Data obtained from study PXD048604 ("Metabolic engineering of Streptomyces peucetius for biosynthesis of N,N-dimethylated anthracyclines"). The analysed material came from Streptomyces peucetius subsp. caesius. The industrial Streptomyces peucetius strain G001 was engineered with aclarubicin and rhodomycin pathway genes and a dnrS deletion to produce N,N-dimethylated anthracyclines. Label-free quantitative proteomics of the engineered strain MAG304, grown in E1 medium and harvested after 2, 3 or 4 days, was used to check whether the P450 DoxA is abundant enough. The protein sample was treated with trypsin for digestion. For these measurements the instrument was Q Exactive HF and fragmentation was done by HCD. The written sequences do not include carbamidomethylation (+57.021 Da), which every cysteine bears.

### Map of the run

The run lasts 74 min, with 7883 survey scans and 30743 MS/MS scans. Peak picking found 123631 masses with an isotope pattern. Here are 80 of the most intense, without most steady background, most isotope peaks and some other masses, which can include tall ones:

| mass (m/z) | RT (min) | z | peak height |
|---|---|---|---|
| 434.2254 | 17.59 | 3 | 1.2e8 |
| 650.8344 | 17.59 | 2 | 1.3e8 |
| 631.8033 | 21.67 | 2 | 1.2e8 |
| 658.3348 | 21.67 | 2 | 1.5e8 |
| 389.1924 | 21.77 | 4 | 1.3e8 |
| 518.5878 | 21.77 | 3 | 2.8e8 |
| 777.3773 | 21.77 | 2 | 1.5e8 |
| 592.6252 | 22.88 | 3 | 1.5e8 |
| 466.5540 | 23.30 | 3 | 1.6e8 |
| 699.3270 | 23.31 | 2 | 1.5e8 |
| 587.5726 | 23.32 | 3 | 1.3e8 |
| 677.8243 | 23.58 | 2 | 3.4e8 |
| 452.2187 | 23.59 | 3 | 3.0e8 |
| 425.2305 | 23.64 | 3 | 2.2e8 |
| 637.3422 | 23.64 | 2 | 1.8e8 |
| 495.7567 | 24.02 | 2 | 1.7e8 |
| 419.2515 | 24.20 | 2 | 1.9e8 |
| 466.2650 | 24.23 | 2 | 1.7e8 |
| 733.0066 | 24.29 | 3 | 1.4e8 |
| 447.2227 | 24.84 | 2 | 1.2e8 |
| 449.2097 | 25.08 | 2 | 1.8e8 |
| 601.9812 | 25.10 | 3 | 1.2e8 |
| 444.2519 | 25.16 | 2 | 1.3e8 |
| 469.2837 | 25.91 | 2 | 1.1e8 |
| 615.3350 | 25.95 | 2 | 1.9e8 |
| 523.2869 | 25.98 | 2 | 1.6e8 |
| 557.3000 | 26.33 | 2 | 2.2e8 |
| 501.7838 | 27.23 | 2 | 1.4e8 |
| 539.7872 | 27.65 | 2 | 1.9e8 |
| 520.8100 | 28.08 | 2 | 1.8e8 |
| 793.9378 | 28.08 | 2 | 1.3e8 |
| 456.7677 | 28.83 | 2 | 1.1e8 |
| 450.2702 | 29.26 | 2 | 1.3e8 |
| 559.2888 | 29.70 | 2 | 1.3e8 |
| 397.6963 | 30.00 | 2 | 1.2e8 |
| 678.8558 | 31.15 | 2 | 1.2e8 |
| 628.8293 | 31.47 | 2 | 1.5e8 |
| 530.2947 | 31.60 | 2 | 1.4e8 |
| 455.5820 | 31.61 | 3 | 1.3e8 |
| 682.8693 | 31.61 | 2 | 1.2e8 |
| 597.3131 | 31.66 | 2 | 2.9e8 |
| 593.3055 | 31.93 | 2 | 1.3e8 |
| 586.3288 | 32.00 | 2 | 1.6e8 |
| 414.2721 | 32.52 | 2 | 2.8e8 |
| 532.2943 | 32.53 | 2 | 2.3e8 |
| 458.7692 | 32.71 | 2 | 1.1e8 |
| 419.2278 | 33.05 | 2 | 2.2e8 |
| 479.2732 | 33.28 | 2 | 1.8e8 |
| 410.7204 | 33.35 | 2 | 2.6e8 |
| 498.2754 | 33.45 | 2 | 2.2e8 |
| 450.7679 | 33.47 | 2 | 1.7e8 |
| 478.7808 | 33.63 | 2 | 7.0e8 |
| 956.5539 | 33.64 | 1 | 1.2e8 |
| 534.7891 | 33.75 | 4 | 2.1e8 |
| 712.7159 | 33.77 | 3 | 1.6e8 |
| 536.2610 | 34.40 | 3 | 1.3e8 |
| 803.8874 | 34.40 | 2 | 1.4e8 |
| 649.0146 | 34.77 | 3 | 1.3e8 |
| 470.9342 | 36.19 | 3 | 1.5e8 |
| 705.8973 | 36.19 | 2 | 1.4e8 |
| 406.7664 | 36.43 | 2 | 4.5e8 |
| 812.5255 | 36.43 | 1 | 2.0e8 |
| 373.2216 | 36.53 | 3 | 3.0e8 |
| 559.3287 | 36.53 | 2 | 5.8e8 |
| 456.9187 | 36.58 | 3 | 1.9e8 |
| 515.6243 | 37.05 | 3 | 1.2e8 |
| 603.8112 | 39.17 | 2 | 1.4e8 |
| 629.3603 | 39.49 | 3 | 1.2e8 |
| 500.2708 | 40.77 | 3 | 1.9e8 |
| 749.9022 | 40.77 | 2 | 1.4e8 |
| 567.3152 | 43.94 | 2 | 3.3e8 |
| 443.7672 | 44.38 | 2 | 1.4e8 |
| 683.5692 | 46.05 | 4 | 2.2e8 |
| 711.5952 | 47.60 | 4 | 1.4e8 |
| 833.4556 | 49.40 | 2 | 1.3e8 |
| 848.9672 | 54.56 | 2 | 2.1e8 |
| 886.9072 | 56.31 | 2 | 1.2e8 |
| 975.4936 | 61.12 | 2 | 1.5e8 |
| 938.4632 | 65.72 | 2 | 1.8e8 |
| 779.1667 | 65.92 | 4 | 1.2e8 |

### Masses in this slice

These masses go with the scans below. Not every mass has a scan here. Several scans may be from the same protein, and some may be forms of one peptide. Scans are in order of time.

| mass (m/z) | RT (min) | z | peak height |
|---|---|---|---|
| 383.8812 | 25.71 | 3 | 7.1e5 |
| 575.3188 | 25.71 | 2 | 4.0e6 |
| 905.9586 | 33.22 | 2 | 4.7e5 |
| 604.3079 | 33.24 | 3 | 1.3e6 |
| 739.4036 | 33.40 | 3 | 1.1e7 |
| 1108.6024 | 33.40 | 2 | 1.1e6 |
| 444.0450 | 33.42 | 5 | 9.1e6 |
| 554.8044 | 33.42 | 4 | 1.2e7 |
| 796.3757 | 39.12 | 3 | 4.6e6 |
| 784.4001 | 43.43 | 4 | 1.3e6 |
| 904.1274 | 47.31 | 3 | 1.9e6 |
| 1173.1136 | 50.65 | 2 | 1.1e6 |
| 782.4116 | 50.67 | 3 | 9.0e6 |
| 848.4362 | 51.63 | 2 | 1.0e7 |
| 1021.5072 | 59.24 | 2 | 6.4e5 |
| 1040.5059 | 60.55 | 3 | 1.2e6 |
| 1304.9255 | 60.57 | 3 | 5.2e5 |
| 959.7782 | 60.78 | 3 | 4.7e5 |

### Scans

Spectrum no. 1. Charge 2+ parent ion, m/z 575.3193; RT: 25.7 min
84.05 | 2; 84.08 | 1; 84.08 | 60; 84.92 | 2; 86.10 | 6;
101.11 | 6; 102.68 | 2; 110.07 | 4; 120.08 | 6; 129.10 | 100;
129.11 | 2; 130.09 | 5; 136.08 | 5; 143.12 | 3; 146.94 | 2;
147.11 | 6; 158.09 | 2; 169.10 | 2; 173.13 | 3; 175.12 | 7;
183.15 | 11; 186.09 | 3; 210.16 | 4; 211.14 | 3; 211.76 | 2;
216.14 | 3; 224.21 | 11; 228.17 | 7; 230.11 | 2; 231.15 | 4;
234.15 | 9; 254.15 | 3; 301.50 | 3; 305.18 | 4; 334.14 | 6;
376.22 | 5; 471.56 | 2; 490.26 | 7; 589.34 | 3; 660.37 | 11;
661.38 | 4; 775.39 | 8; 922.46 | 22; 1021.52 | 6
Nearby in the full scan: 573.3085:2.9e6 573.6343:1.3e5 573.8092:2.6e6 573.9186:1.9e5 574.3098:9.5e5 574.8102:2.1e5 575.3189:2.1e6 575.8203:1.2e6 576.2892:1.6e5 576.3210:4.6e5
Fragment annotation:
147.11  y1 +K
234.15  y2 +S
305.18  y3 +A
376.22  y4 +A
589.34  y6 +VN
775.39  y8 +DA
922.46  y9 +F
1021.52  y10 +V
228.17  b2 +KV
490.26  b4 +FD
660.37  b6 +AV
129.10  y1-H2O
130.09  y1-NH3
216.14  y2-H2O
210.16  b2-H2O
211.14  b2-NH3
101.11  a1
230.11  internal-AAS
334.14  internal-FDA
84.08  Imm-K-NH3
120.08  Imm-F
Sequence: KVFDAVNAASK
Posterior probability: 99%
Other candidates: n/a
From: ABC transporter substrate-binding protein (OGH68_25845, A0ABY6IC16)

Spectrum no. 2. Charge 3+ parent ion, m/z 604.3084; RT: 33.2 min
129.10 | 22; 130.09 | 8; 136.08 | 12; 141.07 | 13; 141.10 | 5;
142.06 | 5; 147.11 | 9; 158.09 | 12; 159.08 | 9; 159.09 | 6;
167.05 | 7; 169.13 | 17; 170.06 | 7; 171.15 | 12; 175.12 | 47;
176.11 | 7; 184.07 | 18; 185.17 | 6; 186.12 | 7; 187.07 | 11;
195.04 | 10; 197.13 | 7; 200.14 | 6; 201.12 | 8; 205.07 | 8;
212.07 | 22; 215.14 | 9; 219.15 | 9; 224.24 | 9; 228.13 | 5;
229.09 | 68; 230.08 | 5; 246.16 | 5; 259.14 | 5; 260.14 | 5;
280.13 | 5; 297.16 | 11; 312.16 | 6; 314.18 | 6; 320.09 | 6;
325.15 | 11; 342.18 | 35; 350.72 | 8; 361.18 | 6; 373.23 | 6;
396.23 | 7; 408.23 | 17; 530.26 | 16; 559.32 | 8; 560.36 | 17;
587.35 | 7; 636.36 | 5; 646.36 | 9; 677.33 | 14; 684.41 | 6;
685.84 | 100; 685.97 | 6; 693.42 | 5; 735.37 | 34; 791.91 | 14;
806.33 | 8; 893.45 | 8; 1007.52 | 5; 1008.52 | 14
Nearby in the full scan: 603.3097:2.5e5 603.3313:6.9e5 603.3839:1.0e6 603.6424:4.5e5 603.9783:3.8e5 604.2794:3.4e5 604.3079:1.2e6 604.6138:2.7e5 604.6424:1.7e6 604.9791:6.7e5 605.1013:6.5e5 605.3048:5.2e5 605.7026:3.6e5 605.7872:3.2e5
Fragment annotation:
175.12  y1 +R
246.16  y2 +A
350.72  y6++
408.23  y7++ +D
530.26  y9++ +ED
685.84  y12++ +PVD
735.37  y13++ +V
791.91  y14++ +I
229.09  b2 +NN
342.18  b3 +I
158.09  y1-NH3
677.33  y12-NH3++
212.07  b2-NH3
325.15  b3-NH3
314.18  a3
169.13  internal-VP-CO
197.13  internal-VP
200.14  internal-NI-CO
228.13  internal-NI
312.16  internal-PVD
Sequence: NNIVPVDEDDRNAIAR
Posterior probability: 99%
Other candidates: n/a

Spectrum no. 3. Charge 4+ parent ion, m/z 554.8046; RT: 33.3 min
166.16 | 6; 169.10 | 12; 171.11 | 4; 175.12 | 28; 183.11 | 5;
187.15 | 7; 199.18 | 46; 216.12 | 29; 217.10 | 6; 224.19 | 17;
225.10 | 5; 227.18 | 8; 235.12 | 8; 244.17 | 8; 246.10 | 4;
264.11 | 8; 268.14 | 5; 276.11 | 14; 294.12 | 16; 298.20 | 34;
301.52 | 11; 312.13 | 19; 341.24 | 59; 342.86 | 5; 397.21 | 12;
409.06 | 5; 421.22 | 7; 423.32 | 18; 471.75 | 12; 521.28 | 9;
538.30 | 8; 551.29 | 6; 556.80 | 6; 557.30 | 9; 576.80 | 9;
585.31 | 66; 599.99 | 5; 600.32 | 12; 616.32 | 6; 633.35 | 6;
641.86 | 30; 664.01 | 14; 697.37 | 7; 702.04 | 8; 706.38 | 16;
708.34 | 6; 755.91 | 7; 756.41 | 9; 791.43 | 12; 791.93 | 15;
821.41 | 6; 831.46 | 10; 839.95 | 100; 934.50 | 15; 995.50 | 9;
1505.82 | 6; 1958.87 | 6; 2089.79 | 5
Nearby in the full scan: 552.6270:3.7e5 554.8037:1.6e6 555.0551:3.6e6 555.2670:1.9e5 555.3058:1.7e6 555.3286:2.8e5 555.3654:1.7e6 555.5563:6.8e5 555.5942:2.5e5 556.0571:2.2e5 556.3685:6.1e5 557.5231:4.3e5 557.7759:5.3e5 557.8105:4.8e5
Fragment annotation:
175.12  y1 +R
633.35  y6
421.22  y8++ +AH
471.75  y9++ +T
521.28  y10++ +V
556.80  y11++ +A
585.31  y12++ +G
641.86  y13++ +I
755.91  y15++ +VE
791.43  y16++ +A
839.95  y17++ +P
995.50  y20++ +SSH
664.01  y20+++
227.18  b2 +LL
538.30  b5 +SSH
934.50  b9
616.32  y6-NH3
576.80  y12-NH3++
697.37  y14-H2O++
199.18  a2
169.10  internal-PA
171.11  internal-AV
225.10  internal-SH
235.12  internal-HP
294.12  internal-SSH-H2O
312.13  internal-SSH
557.30  y11++ M+1
756.41  y15++ M+1
791.93  y16++ M+1
Sequence: LLSSHPAVEIGAVTAHSSAGRR
Posterior probability: 99%
Other candidates: n/a

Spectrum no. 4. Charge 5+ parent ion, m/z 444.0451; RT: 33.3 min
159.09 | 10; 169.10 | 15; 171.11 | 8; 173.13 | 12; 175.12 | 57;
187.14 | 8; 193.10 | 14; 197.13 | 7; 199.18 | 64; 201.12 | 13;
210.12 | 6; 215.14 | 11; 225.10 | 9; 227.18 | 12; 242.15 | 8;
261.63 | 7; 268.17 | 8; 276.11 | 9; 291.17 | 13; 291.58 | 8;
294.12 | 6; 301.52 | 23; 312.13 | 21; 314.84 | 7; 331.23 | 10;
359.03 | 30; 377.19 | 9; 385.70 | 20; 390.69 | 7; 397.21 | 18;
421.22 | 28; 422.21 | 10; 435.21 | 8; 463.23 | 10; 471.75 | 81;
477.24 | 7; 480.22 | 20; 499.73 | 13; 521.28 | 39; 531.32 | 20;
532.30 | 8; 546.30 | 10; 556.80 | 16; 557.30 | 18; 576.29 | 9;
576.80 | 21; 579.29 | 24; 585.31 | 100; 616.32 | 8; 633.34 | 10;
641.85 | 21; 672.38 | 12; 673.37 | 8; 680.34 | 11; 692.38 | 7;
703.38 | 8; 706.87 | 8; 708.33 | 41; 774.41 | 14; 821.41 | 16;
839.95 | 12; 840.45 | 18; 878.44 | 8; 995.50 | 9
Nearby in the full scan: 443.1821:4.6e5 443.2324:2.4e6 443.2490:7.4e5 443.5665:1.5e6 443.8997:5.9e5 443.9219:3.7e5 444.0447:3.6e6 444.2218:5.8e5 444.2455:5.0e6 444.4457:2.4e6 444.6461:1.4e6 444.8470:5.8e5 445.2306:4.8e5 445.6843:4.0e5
Same neutral mass as scan 3, at another charge and at about the same time. Shared peaks include that scan's y8++, y9++, y10++, y11++, y12++, y13++, y17++ and y20++.
Fragment annotation:
175.12  y1 +R
546.30  y5
633.34  y6 +S
385.70  y7++ +H
421.22  y8++ +A
471.75  y9++ +T
314.84  y9+++
521.28  y10++ +V
556.80  y11++ +A
585.31  y12++ +G
641.85  y13++ +I
839.95  y17++
995.50  y20++ +SSH
227.18  b2 +LL
616.32  y6-NH3
377.19  y7-NH3++
463.23  y9-NH3++
576.80  y12-NH3++
199.18  a2
169.10  internal-PA
171.11  internal-AV
173.13  internal-LS-CO
201.12  internal-LS
225.10  internal-SH
242.15  internal-IGA
268.17  internal-PAV
294.12  internal-SSH-H2O
312.13  internal-SSH
397.21  internal-PAVE
557.30  y11++ M+1
840.45  y17++ M+1
Sequence: LLSSHPAVEIGAVTAHSSAGRR
Posterior probability: 99%
Other candidates: n/a

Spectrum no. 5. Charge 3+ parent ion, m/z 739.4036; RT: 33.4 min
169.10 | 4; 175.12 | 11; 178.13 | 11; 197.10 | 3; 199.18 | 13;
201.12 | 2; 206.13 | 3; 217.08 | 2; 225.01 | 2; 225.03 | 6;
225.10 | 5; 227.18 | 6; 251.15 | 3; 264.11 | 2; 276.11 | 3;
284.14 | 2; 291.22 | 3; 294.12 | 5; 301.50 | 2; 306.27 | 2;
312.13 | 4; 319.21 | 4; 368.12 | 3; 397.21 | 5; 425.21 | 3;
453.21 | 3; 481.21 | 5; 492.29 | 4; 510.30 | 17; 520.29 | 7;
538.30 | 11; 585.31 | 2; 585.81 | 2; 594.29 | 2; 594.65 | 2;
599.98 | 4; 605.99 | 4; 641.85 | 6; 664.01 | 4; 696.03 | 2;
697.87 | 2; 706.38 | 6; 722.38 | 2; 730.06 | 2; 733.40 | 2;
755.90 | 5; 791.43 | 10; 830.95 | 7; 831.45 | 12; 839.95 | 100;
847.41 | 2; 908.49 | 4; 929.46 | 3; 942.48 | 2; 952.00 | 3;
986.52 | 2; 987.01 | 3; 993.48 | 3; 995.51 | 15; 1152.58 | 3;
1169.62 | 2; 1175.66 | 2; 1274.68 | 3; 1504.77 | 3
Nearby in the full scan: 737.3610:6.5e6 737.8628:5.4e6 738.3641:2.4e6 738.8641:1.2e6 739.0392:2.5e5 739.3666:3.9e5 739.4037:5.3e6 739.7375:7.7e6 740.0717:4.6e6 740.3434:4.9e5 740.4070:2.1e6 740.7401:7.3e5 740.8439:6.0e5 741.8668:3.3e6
The same neutral mass as scan 4, at another charge and at about the same time. Shared peaks include scan 4's b2, y1, y12++, y13++, y17++ and y20++.
Fragment annotation:
175.12  y1 +R
942.48  y9
1169.62  y12 +GAV
585.31  y12++
641.85  y13++ +I
755.90  y15++ +VE
791.43  y16++ +A
839.95  y17++ +P
908.49  y18++ +H
952.00  y19++ +S
995.51  y20++ +S
664.01  y20+++
227.18  b2 +LL
538.30  b5 +SSH
706.38  b7 +PA
1175.66  b12
1152.58  y12-NH3
697.87  y14-NH3++
830.95  y17-H2O++
831.45  y17-NH3++
986.52  y20-H2O++
987.01  y20-NH3++
520.29  b5-H2O
199.18  a2
510.30  a5
733.40  precursor-H2O+++
169.10  internal-PA
197.10  internal-SH-CO
201.12  internal-LS
225.10  internal-SH
294.12  internal-SSH-H2O
312.13  internal-SSH
425.21  internal-LSSH
585.81  y12++ M+1
Sequence: LLSSHPAVEIGAVTAHSSAGRR
Posterior probability: 99%
Other candidates: n/a

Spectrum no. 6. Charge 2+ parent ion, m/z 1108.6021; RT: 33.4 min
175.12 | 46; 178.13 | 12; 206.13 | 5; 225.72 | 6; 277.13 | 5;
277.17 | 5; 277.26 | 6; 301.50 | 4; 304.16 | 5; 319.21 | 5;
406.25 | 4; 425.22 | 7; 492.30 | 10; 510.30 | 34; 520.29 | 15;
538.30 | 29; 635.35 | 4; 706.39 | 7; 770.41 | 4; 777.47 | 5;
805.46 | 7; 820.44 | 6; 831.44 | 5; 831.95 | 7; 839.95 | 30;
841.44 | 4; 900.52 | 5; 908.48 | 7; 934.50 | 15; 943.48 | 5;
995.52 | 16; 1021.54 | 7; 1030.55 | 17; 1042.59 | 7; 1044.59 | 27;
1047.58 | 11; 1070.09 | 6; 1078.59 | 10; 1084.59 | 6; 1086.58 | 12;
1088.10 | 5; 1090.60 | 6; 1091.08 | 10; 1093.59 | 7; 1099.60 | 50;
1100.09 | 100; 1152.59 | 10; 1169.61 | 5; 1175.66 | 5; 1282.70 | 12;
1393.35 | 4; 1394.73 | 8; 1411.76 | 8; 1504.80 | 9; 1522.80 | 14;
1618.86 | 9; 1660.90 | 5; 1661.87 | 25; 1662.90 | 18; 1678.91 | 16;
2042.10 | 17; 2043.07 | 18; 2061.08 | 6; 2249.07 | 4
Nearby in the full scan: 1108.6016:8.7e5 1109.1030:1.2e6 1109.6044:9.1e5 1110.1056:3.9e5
The same neutral mass as scan 3, at another charge and at about the same time. Shared peaks include that scan's b5, b9, y1, y17++ and y20++.
Fragment annotation:
175.12  y1 +R
770.41  y7
841.44  y8 +A
1169.61  y12
1282.70  y13 +I
1411.76  y14 +E
1678.91  y17 +PAV
839.95  y17++
908.48  y18++ +H
995.52  y20++ +SS
538.30  b5
635.35  b6 +P
706.39  b7 +A
805.46  b8 +V
934.50  b9 +E
1047.58  b10 +I
1175.66  b12 +GA
943.48  b20++
2042.10  b21 +R
1021.54  b21++
1152.59  y12-NH3
1394.73  y14-NH3
1660.90  y17-H2O
1661.87  y17-NH3
831.44  y17-NH3++
520.29  b5-H2O
1086.58  b11-H2O
510.30  a5
777.47  a8
1099.60  precursor-H2O++
1100.09  precursor-NH3++
425.22  internal-LSSH
Sequence: LLSSHPAVEIGAVTAHSSAGRR
Posterior probability: 99%
Other candidates: n/a

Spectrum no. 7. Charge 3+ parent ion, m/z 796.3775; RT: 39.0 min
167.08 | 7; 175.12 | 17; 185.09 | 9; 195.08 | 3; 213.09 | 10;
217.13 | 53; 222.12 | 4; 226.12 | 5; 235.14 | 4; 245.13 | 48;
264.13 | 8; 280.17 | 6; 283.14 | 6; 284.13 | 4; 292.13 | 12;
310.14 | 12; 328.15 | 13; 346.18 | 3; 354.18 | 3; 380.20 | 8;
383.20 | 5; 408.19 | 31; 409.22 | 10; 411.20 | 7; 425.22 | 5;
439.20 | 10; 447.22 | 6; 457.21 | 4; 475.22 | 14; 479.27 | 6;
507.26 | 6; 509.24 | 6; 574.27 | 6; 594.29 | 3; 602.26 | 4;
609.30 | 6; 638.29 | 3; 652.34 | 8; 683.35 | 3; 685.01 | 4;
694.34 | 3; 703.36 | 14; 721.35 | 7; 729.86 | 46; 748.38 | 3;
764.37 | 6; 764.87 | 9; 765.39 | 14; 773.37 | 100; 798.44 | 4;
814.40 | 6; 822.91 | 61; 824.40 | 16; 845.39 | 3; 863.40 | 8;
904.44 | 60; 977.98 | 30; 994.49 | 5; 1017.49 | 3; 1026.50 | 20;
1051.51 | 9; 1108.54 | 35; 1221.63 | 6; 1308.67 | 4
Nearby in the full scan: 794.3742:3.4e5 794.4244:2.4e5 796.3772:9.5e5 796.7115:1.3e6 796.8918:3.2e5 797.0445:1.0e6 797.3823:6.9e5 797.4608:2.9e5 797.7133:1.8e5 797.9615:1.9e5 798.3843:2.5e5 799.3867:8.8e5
Fragment annotation: nothing assigned
Sequence: no confident match

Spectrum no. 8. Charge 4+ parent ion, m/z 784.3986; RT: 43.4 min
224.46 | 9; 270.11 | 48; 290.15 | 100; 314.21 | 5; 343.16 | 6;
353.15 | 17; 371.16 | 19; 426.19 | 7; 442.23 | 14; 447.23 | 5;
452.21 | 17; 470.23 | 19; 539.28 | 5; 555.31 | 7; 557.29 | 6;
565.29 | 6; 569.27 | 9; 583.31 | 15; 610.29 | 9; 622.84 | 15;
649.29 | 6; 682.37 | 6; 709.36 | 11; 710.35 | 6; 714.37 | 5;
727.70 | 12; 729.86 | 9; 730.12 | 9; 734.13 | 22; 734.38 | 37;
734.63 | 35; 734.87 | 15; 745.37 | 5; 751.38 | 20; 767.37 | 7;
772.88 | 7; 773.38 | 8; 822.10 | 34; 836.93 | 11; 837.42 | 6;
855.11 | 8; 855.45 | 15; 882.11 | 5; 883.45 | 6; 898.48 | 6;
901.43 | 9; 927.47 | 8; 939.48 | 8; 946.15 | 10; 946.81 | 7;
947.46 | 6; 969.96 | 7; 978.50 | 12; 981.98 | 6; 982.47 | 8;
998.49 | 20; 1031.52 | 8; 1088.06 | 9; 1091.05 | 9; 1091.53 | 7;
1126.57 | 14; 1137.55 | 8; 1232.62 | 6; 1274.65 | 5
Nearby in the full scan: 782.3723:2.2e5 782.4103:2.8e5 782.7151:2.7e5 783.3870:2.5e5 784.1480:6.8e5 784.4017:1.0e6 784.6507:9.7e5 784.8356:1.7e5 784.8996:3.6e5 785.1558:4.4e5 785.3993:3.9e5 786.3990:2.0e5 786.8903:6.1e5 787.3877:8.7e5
Fragment annotation:
290.15  y2 +DR
649.29  y5 +PFD
622.84  y11++
772.88  y14++ +GQD
836.93  y15++ +Q
901.43  y16++ +E
969.96  y17++ +H
998.49  y18++ +G
1091.05  y20++ +GK
727.70  y20+++
1126.57  y21++ +A
751.38  y21+++
1232.62  y23++ +LV
822.10  y23+++
855.11  y24+++ +V
946.15  y27+++ +GDT
978.50  y28+++ +P
557.29  y10-H2O++
270.11  internal-PGD
314.21  internal-TVL
371.16  internal-PGDT
470.23  internal-PGDTV
583.31  internal-PGDTVL
773.38  y14++ M+1
855.45  y24+++ M+1
Sequence: AEPGDTVLVAGKGHEQGQDIAGVVRPFDDR at M+1
Posterior probability: 90%
Other candidates: n/a

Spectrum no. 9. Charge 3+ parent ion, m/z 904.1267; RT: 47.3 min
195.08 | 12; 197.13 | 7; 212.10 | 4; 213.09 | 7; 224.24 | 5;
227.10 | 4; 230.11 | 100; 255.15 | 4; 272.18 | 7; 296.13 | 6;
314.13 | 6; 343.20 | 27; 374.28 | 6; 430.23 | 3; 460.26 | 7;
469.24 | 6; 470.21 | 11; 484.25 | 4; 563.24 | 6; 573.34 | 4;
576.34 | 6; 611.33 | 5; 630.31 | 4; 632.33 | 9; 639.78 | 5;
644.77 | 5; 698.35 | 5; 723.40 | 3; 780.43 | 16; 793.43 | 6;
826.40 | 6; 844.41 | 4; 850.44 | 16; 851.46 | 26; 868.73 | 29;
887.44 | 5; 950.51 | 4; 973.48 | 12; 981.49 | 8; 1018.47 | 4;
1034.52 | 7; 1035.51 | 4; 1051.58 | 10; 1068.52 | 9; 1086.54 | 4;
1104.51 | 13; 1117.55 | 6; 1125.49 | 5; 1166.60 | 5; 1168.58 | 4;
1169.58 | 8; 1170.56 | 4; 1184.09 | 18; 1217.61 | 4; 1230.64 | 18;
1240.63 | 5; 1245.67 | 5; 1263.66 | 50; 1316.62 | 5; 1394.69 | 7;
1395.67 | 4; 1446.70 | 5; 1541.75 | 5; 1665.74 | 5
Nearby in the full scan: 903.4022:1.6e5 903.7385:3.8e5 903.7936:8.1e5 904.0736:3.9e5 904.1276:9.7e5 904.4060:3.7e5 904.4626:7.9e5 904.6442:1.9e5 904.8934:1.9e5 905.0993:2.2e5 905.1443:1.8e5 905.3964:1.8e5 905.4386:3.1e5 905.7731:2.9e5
Fragment annotation:
374.28  y3 +KVK
576.34  y5 +SD
723.40  y6 +F
780.43  y7 +G
851.46  y8 +A
950.51  y9 +V
1051.58  y10 +T
1166.60  y11 +D
1263.66  y12 +P
632.33  y12++
1394.69  y13 +M
1541.75  y14 +F
1184.09  y23++
1240.63  y24++ +L
230.11  b2 +TQ
343.20  b3 +L
1168.58  b12
1446.70  b14 +FM
1245.67  y12-H2O
826.40  y15-H2O++
212.10  b2-H2O
213.09  b2-NH3
793.43  b8-H2O
227.10  internal-PE
296.13  internal-PDT-H2O
314.13  internal-PDT
430.23  internal-SDKV
469.24  internal-PEGGK
1169.58  b12 M+1
Sequence: TQLPEGGKAASQFMPDTVAGFSDKVK at M+1
Posterior probability: 99%
Other candidates: n/a

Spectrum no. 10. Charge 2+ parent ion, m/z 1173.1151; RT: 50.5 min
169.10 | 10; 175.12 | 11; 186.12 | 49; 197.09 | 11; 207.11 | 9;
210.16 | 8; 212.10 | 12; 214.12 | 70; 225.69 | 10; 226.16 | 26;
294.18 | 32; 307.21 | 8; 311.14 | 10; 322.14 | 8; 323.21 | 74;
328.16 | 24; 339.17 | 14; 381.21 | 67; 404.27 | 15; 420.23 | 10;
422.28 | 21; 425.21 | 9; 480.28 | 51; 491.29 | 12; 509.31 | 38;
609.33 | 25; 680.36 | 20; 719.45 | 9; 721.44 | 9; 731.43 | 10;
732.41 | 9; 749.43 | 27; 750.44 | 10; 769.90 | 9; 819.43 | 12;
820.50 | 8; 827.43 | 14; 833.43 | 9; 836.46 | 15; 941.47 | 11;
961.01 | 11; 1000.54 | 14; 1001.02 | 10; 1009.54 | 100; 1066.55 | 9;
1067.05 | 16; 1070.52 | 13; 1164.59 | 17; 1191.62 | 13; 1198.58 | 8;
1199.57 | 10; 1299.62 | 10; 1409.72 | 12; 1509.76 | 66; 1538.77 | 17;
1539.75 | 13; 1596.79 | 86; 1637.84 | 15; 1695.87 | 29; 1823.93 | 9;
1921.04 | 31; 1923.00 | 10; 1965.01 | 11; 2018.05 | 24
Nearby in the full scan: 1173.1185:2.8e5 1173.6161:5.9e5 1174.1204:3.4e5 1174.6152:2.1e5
Fragment annotation:
294.18  y2 +FK
381.21  y3 +S
480.28  y4 +V
609.33  y5 +E
680.36  y6 +A
827.43  y7 +F
941.47  y8 +N
1070.52  y9 +E
1198.58  y10 +Q
1299.62  y11 +T
1509.76  y13 +PL
1596.79  y14 +S
1695.87  y15 +V
1823.93  y16 +K
1921.04  y17 +P
961.01  y17++
2018.05  y18 +P
1009.54  y18++
1066.55  y19++ +N
214.12  b2 +NV
328.16  b3 +N
425.21  b4 +P
749.43  b7 +PKV
836.46  b8 +S
833.43  b15++
1965.01  b18 +AEV
1000.54  y18-H2O++
1001.02  y18-NH3++
197.09  b2-NH3
311.14  b3-NH3
731.43  b7-H2O
732.41  b7-NH3
819.43  b8-NH3
186.12  a2
721.44  a7
1164.59  precursor-NH3++
212.10  internal-NP
226.16  internal-PK
323.21  internal-PPK
422.28  internal-PPKV
509.31  internal-PPKVS
1067.05  y19++ M+1
Sequence: NVNPPKVSPLTQENFAEVSFK
Posterior probability: 99%
Other candidates: n/a
From: ABC transporter substrate-binding protein (OGH68_25845, A0ABY6IC16)

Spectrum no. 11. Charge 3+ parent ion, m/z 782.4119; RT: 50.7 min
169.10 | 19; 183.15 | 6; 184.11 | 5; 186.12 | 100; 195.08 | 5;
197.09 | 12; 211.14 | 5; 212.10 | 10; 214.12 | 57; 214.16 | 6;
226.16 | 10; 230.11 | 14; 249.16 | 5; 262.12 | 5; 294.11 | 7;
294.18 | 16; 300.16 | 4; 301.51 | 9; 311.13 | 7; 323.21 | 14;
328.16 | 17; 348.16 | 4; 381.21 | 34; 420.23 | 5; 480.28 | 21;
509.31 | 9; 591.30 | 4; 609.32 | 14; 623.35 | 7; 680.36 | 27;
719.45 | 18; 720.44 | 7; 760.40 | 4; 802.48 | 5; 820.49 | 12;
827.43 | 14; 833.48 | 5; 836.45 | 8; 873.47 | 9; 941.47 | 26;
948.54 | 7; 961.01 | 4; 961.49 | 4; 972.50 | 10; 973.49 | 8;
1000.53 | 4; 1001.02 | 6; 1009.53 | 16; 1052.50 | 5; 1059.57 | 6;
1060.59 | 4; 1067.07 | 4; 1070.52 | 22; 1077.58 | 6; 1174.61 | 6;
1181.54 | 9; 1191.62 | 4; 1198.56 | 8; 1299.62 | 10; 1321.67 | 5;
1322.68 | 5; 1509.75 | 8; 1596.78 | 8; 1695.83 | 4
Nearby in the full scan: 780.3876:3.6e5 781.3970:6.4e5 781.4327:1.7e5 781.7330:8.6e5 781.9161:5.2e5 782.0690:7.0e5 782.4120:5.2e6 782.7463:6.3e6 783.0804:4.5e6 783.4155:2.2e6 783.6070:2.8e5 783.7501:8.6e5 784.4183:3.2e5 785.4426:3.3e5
Same neutral mass as scan 10, at another charge and at about the same time. The peaks in common include scan 10's y8, y9, y10, y11, y13, y14, y17++ and y18++.
Fragment annotation:
294.18  y2 +FK
381.21  y3 +S
480.28  y4 +V
609.32  y5 +E
680.36  y6 +A
827.43  y7 +F
941.47  y8 +N
1070.52  y9 +E
1198.56  y10 +Q
1299.62  y11 +T
1509.75  y13 +PL
1596.78  y14 +S
961.01  y17++ +PKV
1009.53  y18++ +P
214.12  b2 +NV
328.16  b3 +N
836.45  b8
591.30  y5-H2O
1052.50  y9-H2O
1181.54  y10-NH3
1000.53  y18-H2O++
1001.02  y18-NH3++
197.09  b2-NH3
311.13  b3-NH3
186.12  a2
183.15  internal-PL-CO
184.11  internal-NP-CO
211.14  internal-PL
212.10  internal-NP
226.16  internal-PK
230.11  internal-TQ
262.12  internal-NF
300.16  internal-AEV
323.21  internal-PPK
348.16  internal-FAE
509.31  internal-PPKVS
Sequence: NVNPPKVSPLTQENFAEVSFK
Posterior probability: 99%
Other candidates: n/a
From: ABC transporter substrate-binding protein (OGH68_25845, A0ABY6IC16)

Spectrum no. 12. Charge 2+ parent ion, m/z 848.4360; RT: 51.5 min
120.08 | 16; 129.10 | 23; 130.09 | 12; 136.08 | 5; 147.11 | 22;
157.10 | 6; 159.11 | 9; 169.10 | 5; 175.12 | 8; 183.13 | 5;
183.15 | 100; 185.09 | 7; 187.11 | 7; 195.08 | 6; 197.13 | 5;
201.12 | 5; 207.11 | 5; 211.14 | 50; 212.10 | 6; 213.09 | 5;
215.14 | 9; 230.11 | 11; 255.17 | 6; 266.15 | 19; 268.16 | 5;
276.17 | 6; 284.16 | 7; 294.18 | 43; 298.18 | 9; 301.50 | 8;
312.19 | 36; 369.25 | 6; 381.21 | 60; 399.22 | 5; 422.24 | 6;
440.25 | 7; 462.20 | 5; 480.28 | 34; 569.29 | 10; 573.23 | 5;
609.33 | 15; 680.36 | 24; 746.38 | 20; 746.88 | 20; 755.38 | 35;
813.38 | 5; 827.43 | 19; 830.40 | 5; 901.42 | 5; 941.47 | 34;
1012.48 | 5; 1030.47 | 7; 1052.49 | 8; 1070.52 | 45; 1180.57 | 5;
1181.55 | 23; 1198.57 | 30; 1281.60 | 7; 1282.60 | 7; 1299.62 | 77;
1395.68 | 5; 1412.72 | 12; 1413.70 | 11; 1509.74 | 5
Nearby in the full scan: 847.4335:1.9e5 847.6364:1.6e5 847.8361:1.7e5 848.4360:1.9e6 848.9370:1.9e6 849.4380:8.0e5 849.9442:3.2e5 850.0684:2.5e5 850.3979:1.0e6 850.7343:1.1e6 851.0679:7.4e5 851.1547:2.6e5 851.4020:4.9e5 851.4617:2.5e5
Compared with scan 11, the neutral mass is about 649.36 Da lighter. Recurring here: that scan's y4, y5, y6, y7, y8, y9, y10 and y11.
Fragment annotation:
147.11  y1 +K
294.18  y2 +F
381.21  y3 +S
480.28  y4 +V
609.33  y5 +E
680.36  y6 +A
827.43  y7 +F
941.47  y8 +N
1070.52  y9 +E
1198.57  y10 +Q
1299.62  y11 +T
187.11  b2 +VS
284.16  b3 +P
129.10  y1-H2O
130.09  y1-NH3
276.17  y2-H2O
1052.49  y9-H2O
1180.57  y10-H2O
1181.55  y10-NH3
1281.60  y11-H2O
1282.60  y11-NH3
1395.68  y12-NH3
746.38  y13-H2O++
746.88  y13-NH3++
169.10  b2-H2O
266.15  b3-H2O
159.11  a2
157.10  internal-SP-CO
183.15  internal-PL-CO
185.09  internal-SP
197.13  internal-LT-H2O
211.14  internal-PL
212.10  internal-TQ-H2O
215.14  internal-LT
230.11  internal-TQ
298.18  internal-SPL
312.19  internal-PLT
399.22  internal-SPLT
440.25  internal-PLTQ
462.20  internal-ENFA
569.29  internal-PLTQE
120.08  Imm-F
Sequence: VSPLTQENFAEVSFK
Posterior probability: 99%
Other candidates: n/a
From: ABC transporter substrate-binding protein (OGH68_25845, A0ABY6IC16)

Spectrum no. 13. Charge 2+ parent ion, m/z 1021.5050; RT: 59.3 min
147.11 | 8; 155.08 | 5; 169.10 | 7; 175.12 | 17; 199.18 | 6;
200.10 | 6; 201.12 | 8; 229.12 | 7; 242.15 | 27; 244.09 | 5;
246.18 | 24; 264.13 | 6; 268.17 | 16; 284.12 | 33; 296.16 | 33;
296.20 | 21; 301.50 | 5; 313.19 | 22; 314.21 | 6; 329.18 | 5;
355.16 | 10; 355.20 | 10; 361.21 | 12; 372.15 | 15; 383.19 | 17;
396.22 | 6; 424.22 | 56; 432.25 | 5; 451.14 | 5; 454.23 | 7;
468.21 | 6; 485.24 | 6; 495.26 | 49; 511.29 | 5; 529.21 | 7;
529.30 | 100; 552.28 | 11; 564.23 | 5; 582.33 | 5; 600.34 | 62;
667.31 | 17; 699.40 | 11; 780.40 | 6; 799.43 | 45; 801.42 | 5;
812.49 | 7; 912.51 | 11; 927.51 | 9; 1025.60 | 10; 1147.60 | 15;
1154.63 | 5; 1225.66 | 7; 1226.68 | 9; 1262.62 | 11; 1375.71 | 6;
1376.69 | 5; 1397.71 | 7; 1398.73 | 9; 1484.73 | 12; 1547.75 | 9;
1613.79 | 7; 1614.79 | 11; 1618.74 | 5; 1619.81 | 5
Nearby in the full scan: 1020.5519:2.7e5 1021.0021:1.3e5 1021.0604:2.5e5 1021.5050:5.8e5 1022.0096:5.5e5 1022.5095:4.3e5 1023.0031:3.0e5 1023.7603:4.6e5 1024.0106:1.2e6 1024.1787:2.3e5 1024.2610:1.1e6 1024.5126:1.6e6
Fragment annotation:
147.11  y1 +K
246.18  y2 +V
361.21  y3 +D
432.25  y4 +A
529.30  y5 +P
600.34  y6 +A
699.40  y7 +V
812.49  y8 +L
927.51  y9 +D
1147.60  y11 +GY
1262.62  y12 +D
1375.71  y13 +I
1547.75  y15 +GD
296.16  b3 +(-17.03)-QAL
424.22  b4 +Q
495.26  b5 +A
552.28  b6 +G
667.31  b7 +D
780.40  b8 +I
511.29  y5-H2O
582.33  y6-H2O
155.08  a2
268.17  a3
396.22  a4
169.10  internal-AP
200.10  internal-QA
229.12  internal-DI
242.15  internal-LQ
244.09  internal-AGD
284.12  internal-PAD
313.19  internal-ALQ
355.16  internal-APAD
372.15  internal-QAGD
383.19  internal-PADV
451.14  internal-DGYD
Sequence: (-17.03)-QALQAGDIDGYDLVAPADVK
Posterior probability: 90%
Other candidates: n/a
From: ABC transporter substrate-binding protein (OGH68_25845, A0ABY6IC16)
Further peaks fit a co-eluting peptide: VTIIESGDAELLPGELVER (2+, m/z 1020.55): y1 175.12, b2 201.12, b3 314.21, y7 799.43, y9 1025.60, y10 1154.63

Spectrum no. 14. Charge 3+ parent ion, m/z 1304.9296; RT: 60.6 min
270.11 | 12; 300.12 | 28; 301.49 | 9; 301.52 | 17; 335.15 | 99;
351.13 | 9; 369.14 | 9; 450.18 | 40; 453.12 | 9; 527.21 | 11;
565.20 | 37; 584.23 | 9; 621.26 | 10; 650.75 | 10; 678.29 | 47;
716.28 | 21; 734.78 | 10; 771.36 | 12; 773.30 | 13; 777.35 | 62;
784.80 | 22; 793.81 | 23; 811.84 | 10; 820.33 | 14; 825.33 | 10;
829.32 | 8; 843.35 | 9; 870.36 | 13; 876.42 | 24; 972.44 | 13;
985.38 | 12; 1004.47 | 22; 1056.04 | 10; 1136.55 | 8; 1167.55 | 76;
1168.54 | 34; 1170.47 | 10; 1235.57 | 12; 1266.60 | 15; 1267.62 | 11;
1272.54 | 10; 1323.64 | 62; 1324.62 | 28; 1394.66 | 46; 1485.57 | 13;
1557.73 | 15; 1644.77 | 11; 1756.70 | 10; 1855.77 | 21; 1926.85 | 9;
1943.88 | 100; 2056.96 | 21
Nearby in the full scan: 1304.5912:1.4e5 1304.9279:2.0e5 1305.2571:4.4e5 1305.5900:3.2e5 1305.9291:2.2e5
Fragment annotation: nothing assigned
Sequence: unassigned

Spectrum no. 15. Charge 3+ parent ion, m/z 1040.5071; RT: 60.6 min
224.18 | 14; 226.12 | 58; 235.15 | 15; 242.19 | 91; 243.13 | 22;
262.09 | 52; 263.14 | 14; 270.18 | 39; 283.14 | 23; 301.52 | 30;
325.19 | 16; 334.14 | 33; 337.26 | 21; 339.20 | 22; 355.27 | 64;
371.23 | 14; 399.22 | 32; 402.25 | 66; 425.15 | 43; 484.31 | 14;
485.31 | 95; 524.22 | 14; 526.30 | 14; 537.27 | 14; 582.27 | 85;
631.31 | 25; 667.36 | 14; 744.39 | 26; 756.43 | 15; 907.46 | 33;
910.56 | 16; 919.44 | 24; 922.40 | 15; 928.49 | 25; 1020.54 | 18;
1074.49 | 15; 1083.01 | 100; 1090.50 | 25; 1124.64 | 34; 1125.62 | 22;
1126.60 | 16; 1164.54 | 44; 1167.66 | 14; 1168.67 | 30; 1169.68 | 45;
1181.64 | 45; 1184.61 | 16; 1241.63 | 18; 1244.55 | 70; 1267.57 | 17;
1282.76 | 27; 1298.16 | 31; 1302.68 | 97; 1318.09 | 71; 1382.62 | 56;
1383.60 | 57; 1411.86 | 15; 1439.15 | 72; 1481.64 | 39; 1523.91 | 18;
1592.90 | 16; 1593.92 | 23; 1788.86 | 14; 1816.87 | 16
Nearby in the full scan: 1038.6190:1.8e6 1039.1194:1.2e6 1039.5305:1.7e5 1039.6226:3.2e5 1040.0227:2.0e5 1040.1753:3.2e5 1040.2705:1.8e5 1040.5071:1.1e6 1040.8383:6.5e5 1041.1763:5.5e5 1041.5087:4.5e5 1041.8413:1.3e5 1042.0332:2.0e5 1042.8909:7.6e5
Fragment annotation:
226.12  y3++ +FER
582.27  y4 +M
922.40  y7 +PQD
1090.50  y9 +PA
1481.64  y12 +PYM
919.44  y15++ +VTR
1083.01  y18++ +PTE
1164.54  y19++ +Y
1244.55  y20++ +C
1318.09  y21++ +F
1382.62  y22++ +E
1439.15  y23++ +I
242.19  b2 +LK
355.27  b3 +I
484.31  b4 +E
1074.49  y18-NH3++
224.18  b2-H2O
337.26  b3-H2O
243.13  internal-IE
371.23  internal-KIE
Sequence: LKIEFCYPTEVTRPYMPAPQDMFER at M+1
Posterior probability: 99%
Other candidates: n/a
From: ABC transporter substrate-binding protein (OGH68_25845, A0ABY6IC16)

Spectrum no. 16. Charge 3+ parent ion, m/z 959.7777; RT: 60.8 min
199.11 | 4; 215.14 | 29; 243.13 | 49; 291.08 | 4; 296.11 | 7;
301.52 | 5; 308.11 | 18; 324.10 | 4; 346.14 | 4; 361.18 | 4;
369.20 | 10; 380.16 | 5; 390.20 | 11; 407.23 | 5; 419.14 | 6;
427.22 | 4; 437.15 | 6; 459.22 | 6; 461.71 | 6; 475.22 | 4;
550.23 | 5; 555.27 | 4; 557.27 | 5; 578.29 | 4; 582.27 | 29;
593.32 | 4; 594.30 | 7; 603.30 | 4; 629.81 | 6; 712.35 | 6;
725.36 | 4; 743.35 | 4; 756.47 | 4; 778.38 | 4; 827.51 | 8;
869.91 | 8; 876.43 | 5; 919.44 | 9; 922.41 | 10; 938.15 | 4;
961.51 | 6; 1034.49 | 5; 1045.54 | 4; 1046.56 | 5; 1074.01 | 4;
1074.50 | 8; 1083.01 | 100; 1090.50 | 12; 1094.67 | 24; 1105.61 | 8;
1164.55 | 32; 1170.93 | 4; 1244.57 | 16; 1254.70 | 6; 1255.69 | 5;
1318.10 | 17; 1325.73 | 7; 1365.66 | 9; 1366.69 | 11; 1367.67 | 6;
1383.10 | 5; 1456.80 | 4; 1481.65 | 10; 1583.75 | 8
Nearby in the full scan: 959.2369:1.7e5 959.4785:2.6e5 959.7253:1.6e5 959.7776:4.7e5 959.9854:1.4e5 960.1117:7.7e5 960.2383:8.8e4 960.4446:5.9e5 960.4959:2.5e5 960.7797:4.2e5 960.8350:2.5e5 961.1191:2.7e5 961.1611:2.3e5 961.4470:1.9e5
Fragment annotation:
582.27  y4
922.41  y7 +PQD
461.71  y7++
1090.50  y9 +PA
1481.65  y12 +PYM
869.91  y14++ +TR
919.44  y15++ +V
1034.49  y17++ +TE
1083.01  y18++ +P
1164.55  y19++ +Y
1244.57  y20++ +C
1318.10  y21++ +F
243.13  b2 +IE
390.20  b3 +F
550.23  b4 +C
1074.01  y18-H2O++
1074.50  y18-NH3++
215.14  a2
199.11  internal-PT
296.11  internal-CY-CO
308.11  internal-FC
324.10  internal-CY
419.14  internal-EFC-H2O
427.22  internal-PTEV
437.15  internal-EFC
Sequence: IEFCYPTEVTRPYMPAPQDMFER
Posterior probability: 99%
Other candidates: n/a
From: ABC transporter substrate-binding protein (OGH68_25845, A0ABY6IC16)
Further peaks fit a co-eluting peptide: GHRIEPGEIESAFMACPGIAQAAVLVR (3+, m/z 960.50): b5 593.32, y7 756.47, y8 827.51, b8 876.43, y11 1094.67, y12 1254.70

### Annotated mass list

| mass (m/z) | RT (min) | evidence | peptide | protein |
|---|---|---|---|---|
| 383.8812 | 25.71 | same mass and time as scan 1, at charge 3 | KVFDAVNAASK | ABC transporter substrate-binding protein (A0ABY6IC16) |
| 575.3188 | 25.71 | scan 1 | KVFDAVNAASK | ABC transporter substrate-binding protein (A0ABY6IC16) |
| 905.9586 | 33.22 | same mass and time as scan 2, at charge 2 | NNIVPVDEDDRNAIAR | - |
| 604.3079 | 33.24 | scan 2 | NNIVPVDEDDRNAIAR | - |
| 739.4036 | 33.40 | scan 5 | LLSSHPAVEIGAVTAHSSAGRR | - |
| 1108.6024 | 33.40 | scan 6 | LLSSHPAVEIGAVTAHSSAGRR | - |
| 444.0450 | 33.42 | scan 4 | LLSSHPAVEIGAVTAHSSAGRR | - |
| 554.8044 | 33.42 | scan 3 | LLSSHPAVEIGAVTAHSSAGRR | - |
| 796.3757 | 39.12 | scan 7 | not assigned | - |
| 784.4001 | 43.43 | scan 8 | AEPGDTVLVAGKGHEQGQDIAGVVRPFDDR at M+1 | - |
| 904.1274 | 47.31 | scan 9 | TQLPEGGKAASQFMPDTVAGFSDKVK at M+1 | - |
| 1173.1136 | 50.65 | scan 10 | NVNPPKVSPLTQENFAEVSFK | ABC transporter substrate-binding protein (A0ABY6IC16) |
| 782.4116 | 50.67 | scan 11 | NVNPPKVSPLTQENFAEVSFK | ABC transporter substrate-binding protein (A0ABY6IC16) |
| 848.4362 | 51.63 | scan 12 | VSPLTQENFAEVSFK | ABC transporter substrate-binding protein (A0ABY6IC16) |
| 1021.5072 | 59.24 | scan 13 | (-17.03)-QALQAGDIDGYDLVAPADVK | ABC transporter substrate-binding protein (A0ABY6IC16) |
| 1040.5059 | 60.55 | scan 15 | LKIEFCYPTEVTRPYMPAPQDMFER at M+1 | ABC transporter substrate-binding protein (A0ABY6IC16) |
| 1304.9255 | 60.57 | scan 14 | not assigned | - |
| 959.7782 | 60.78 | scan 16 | IEFCYPTEVTRPYMPAPQDMFER | ABC transporter substrate-binding protein (A0ABY6IC16) |

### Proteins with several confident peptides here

- Scans 1, 10, 11, 12, 13, 15 and 16: 6 peptides of ABC transporter substrate-binding protein (OGH68_25845, A0ABY6IC16). These scans cover residues 279-298, 395-419, 486-496 and 535-555 of its 555 residues.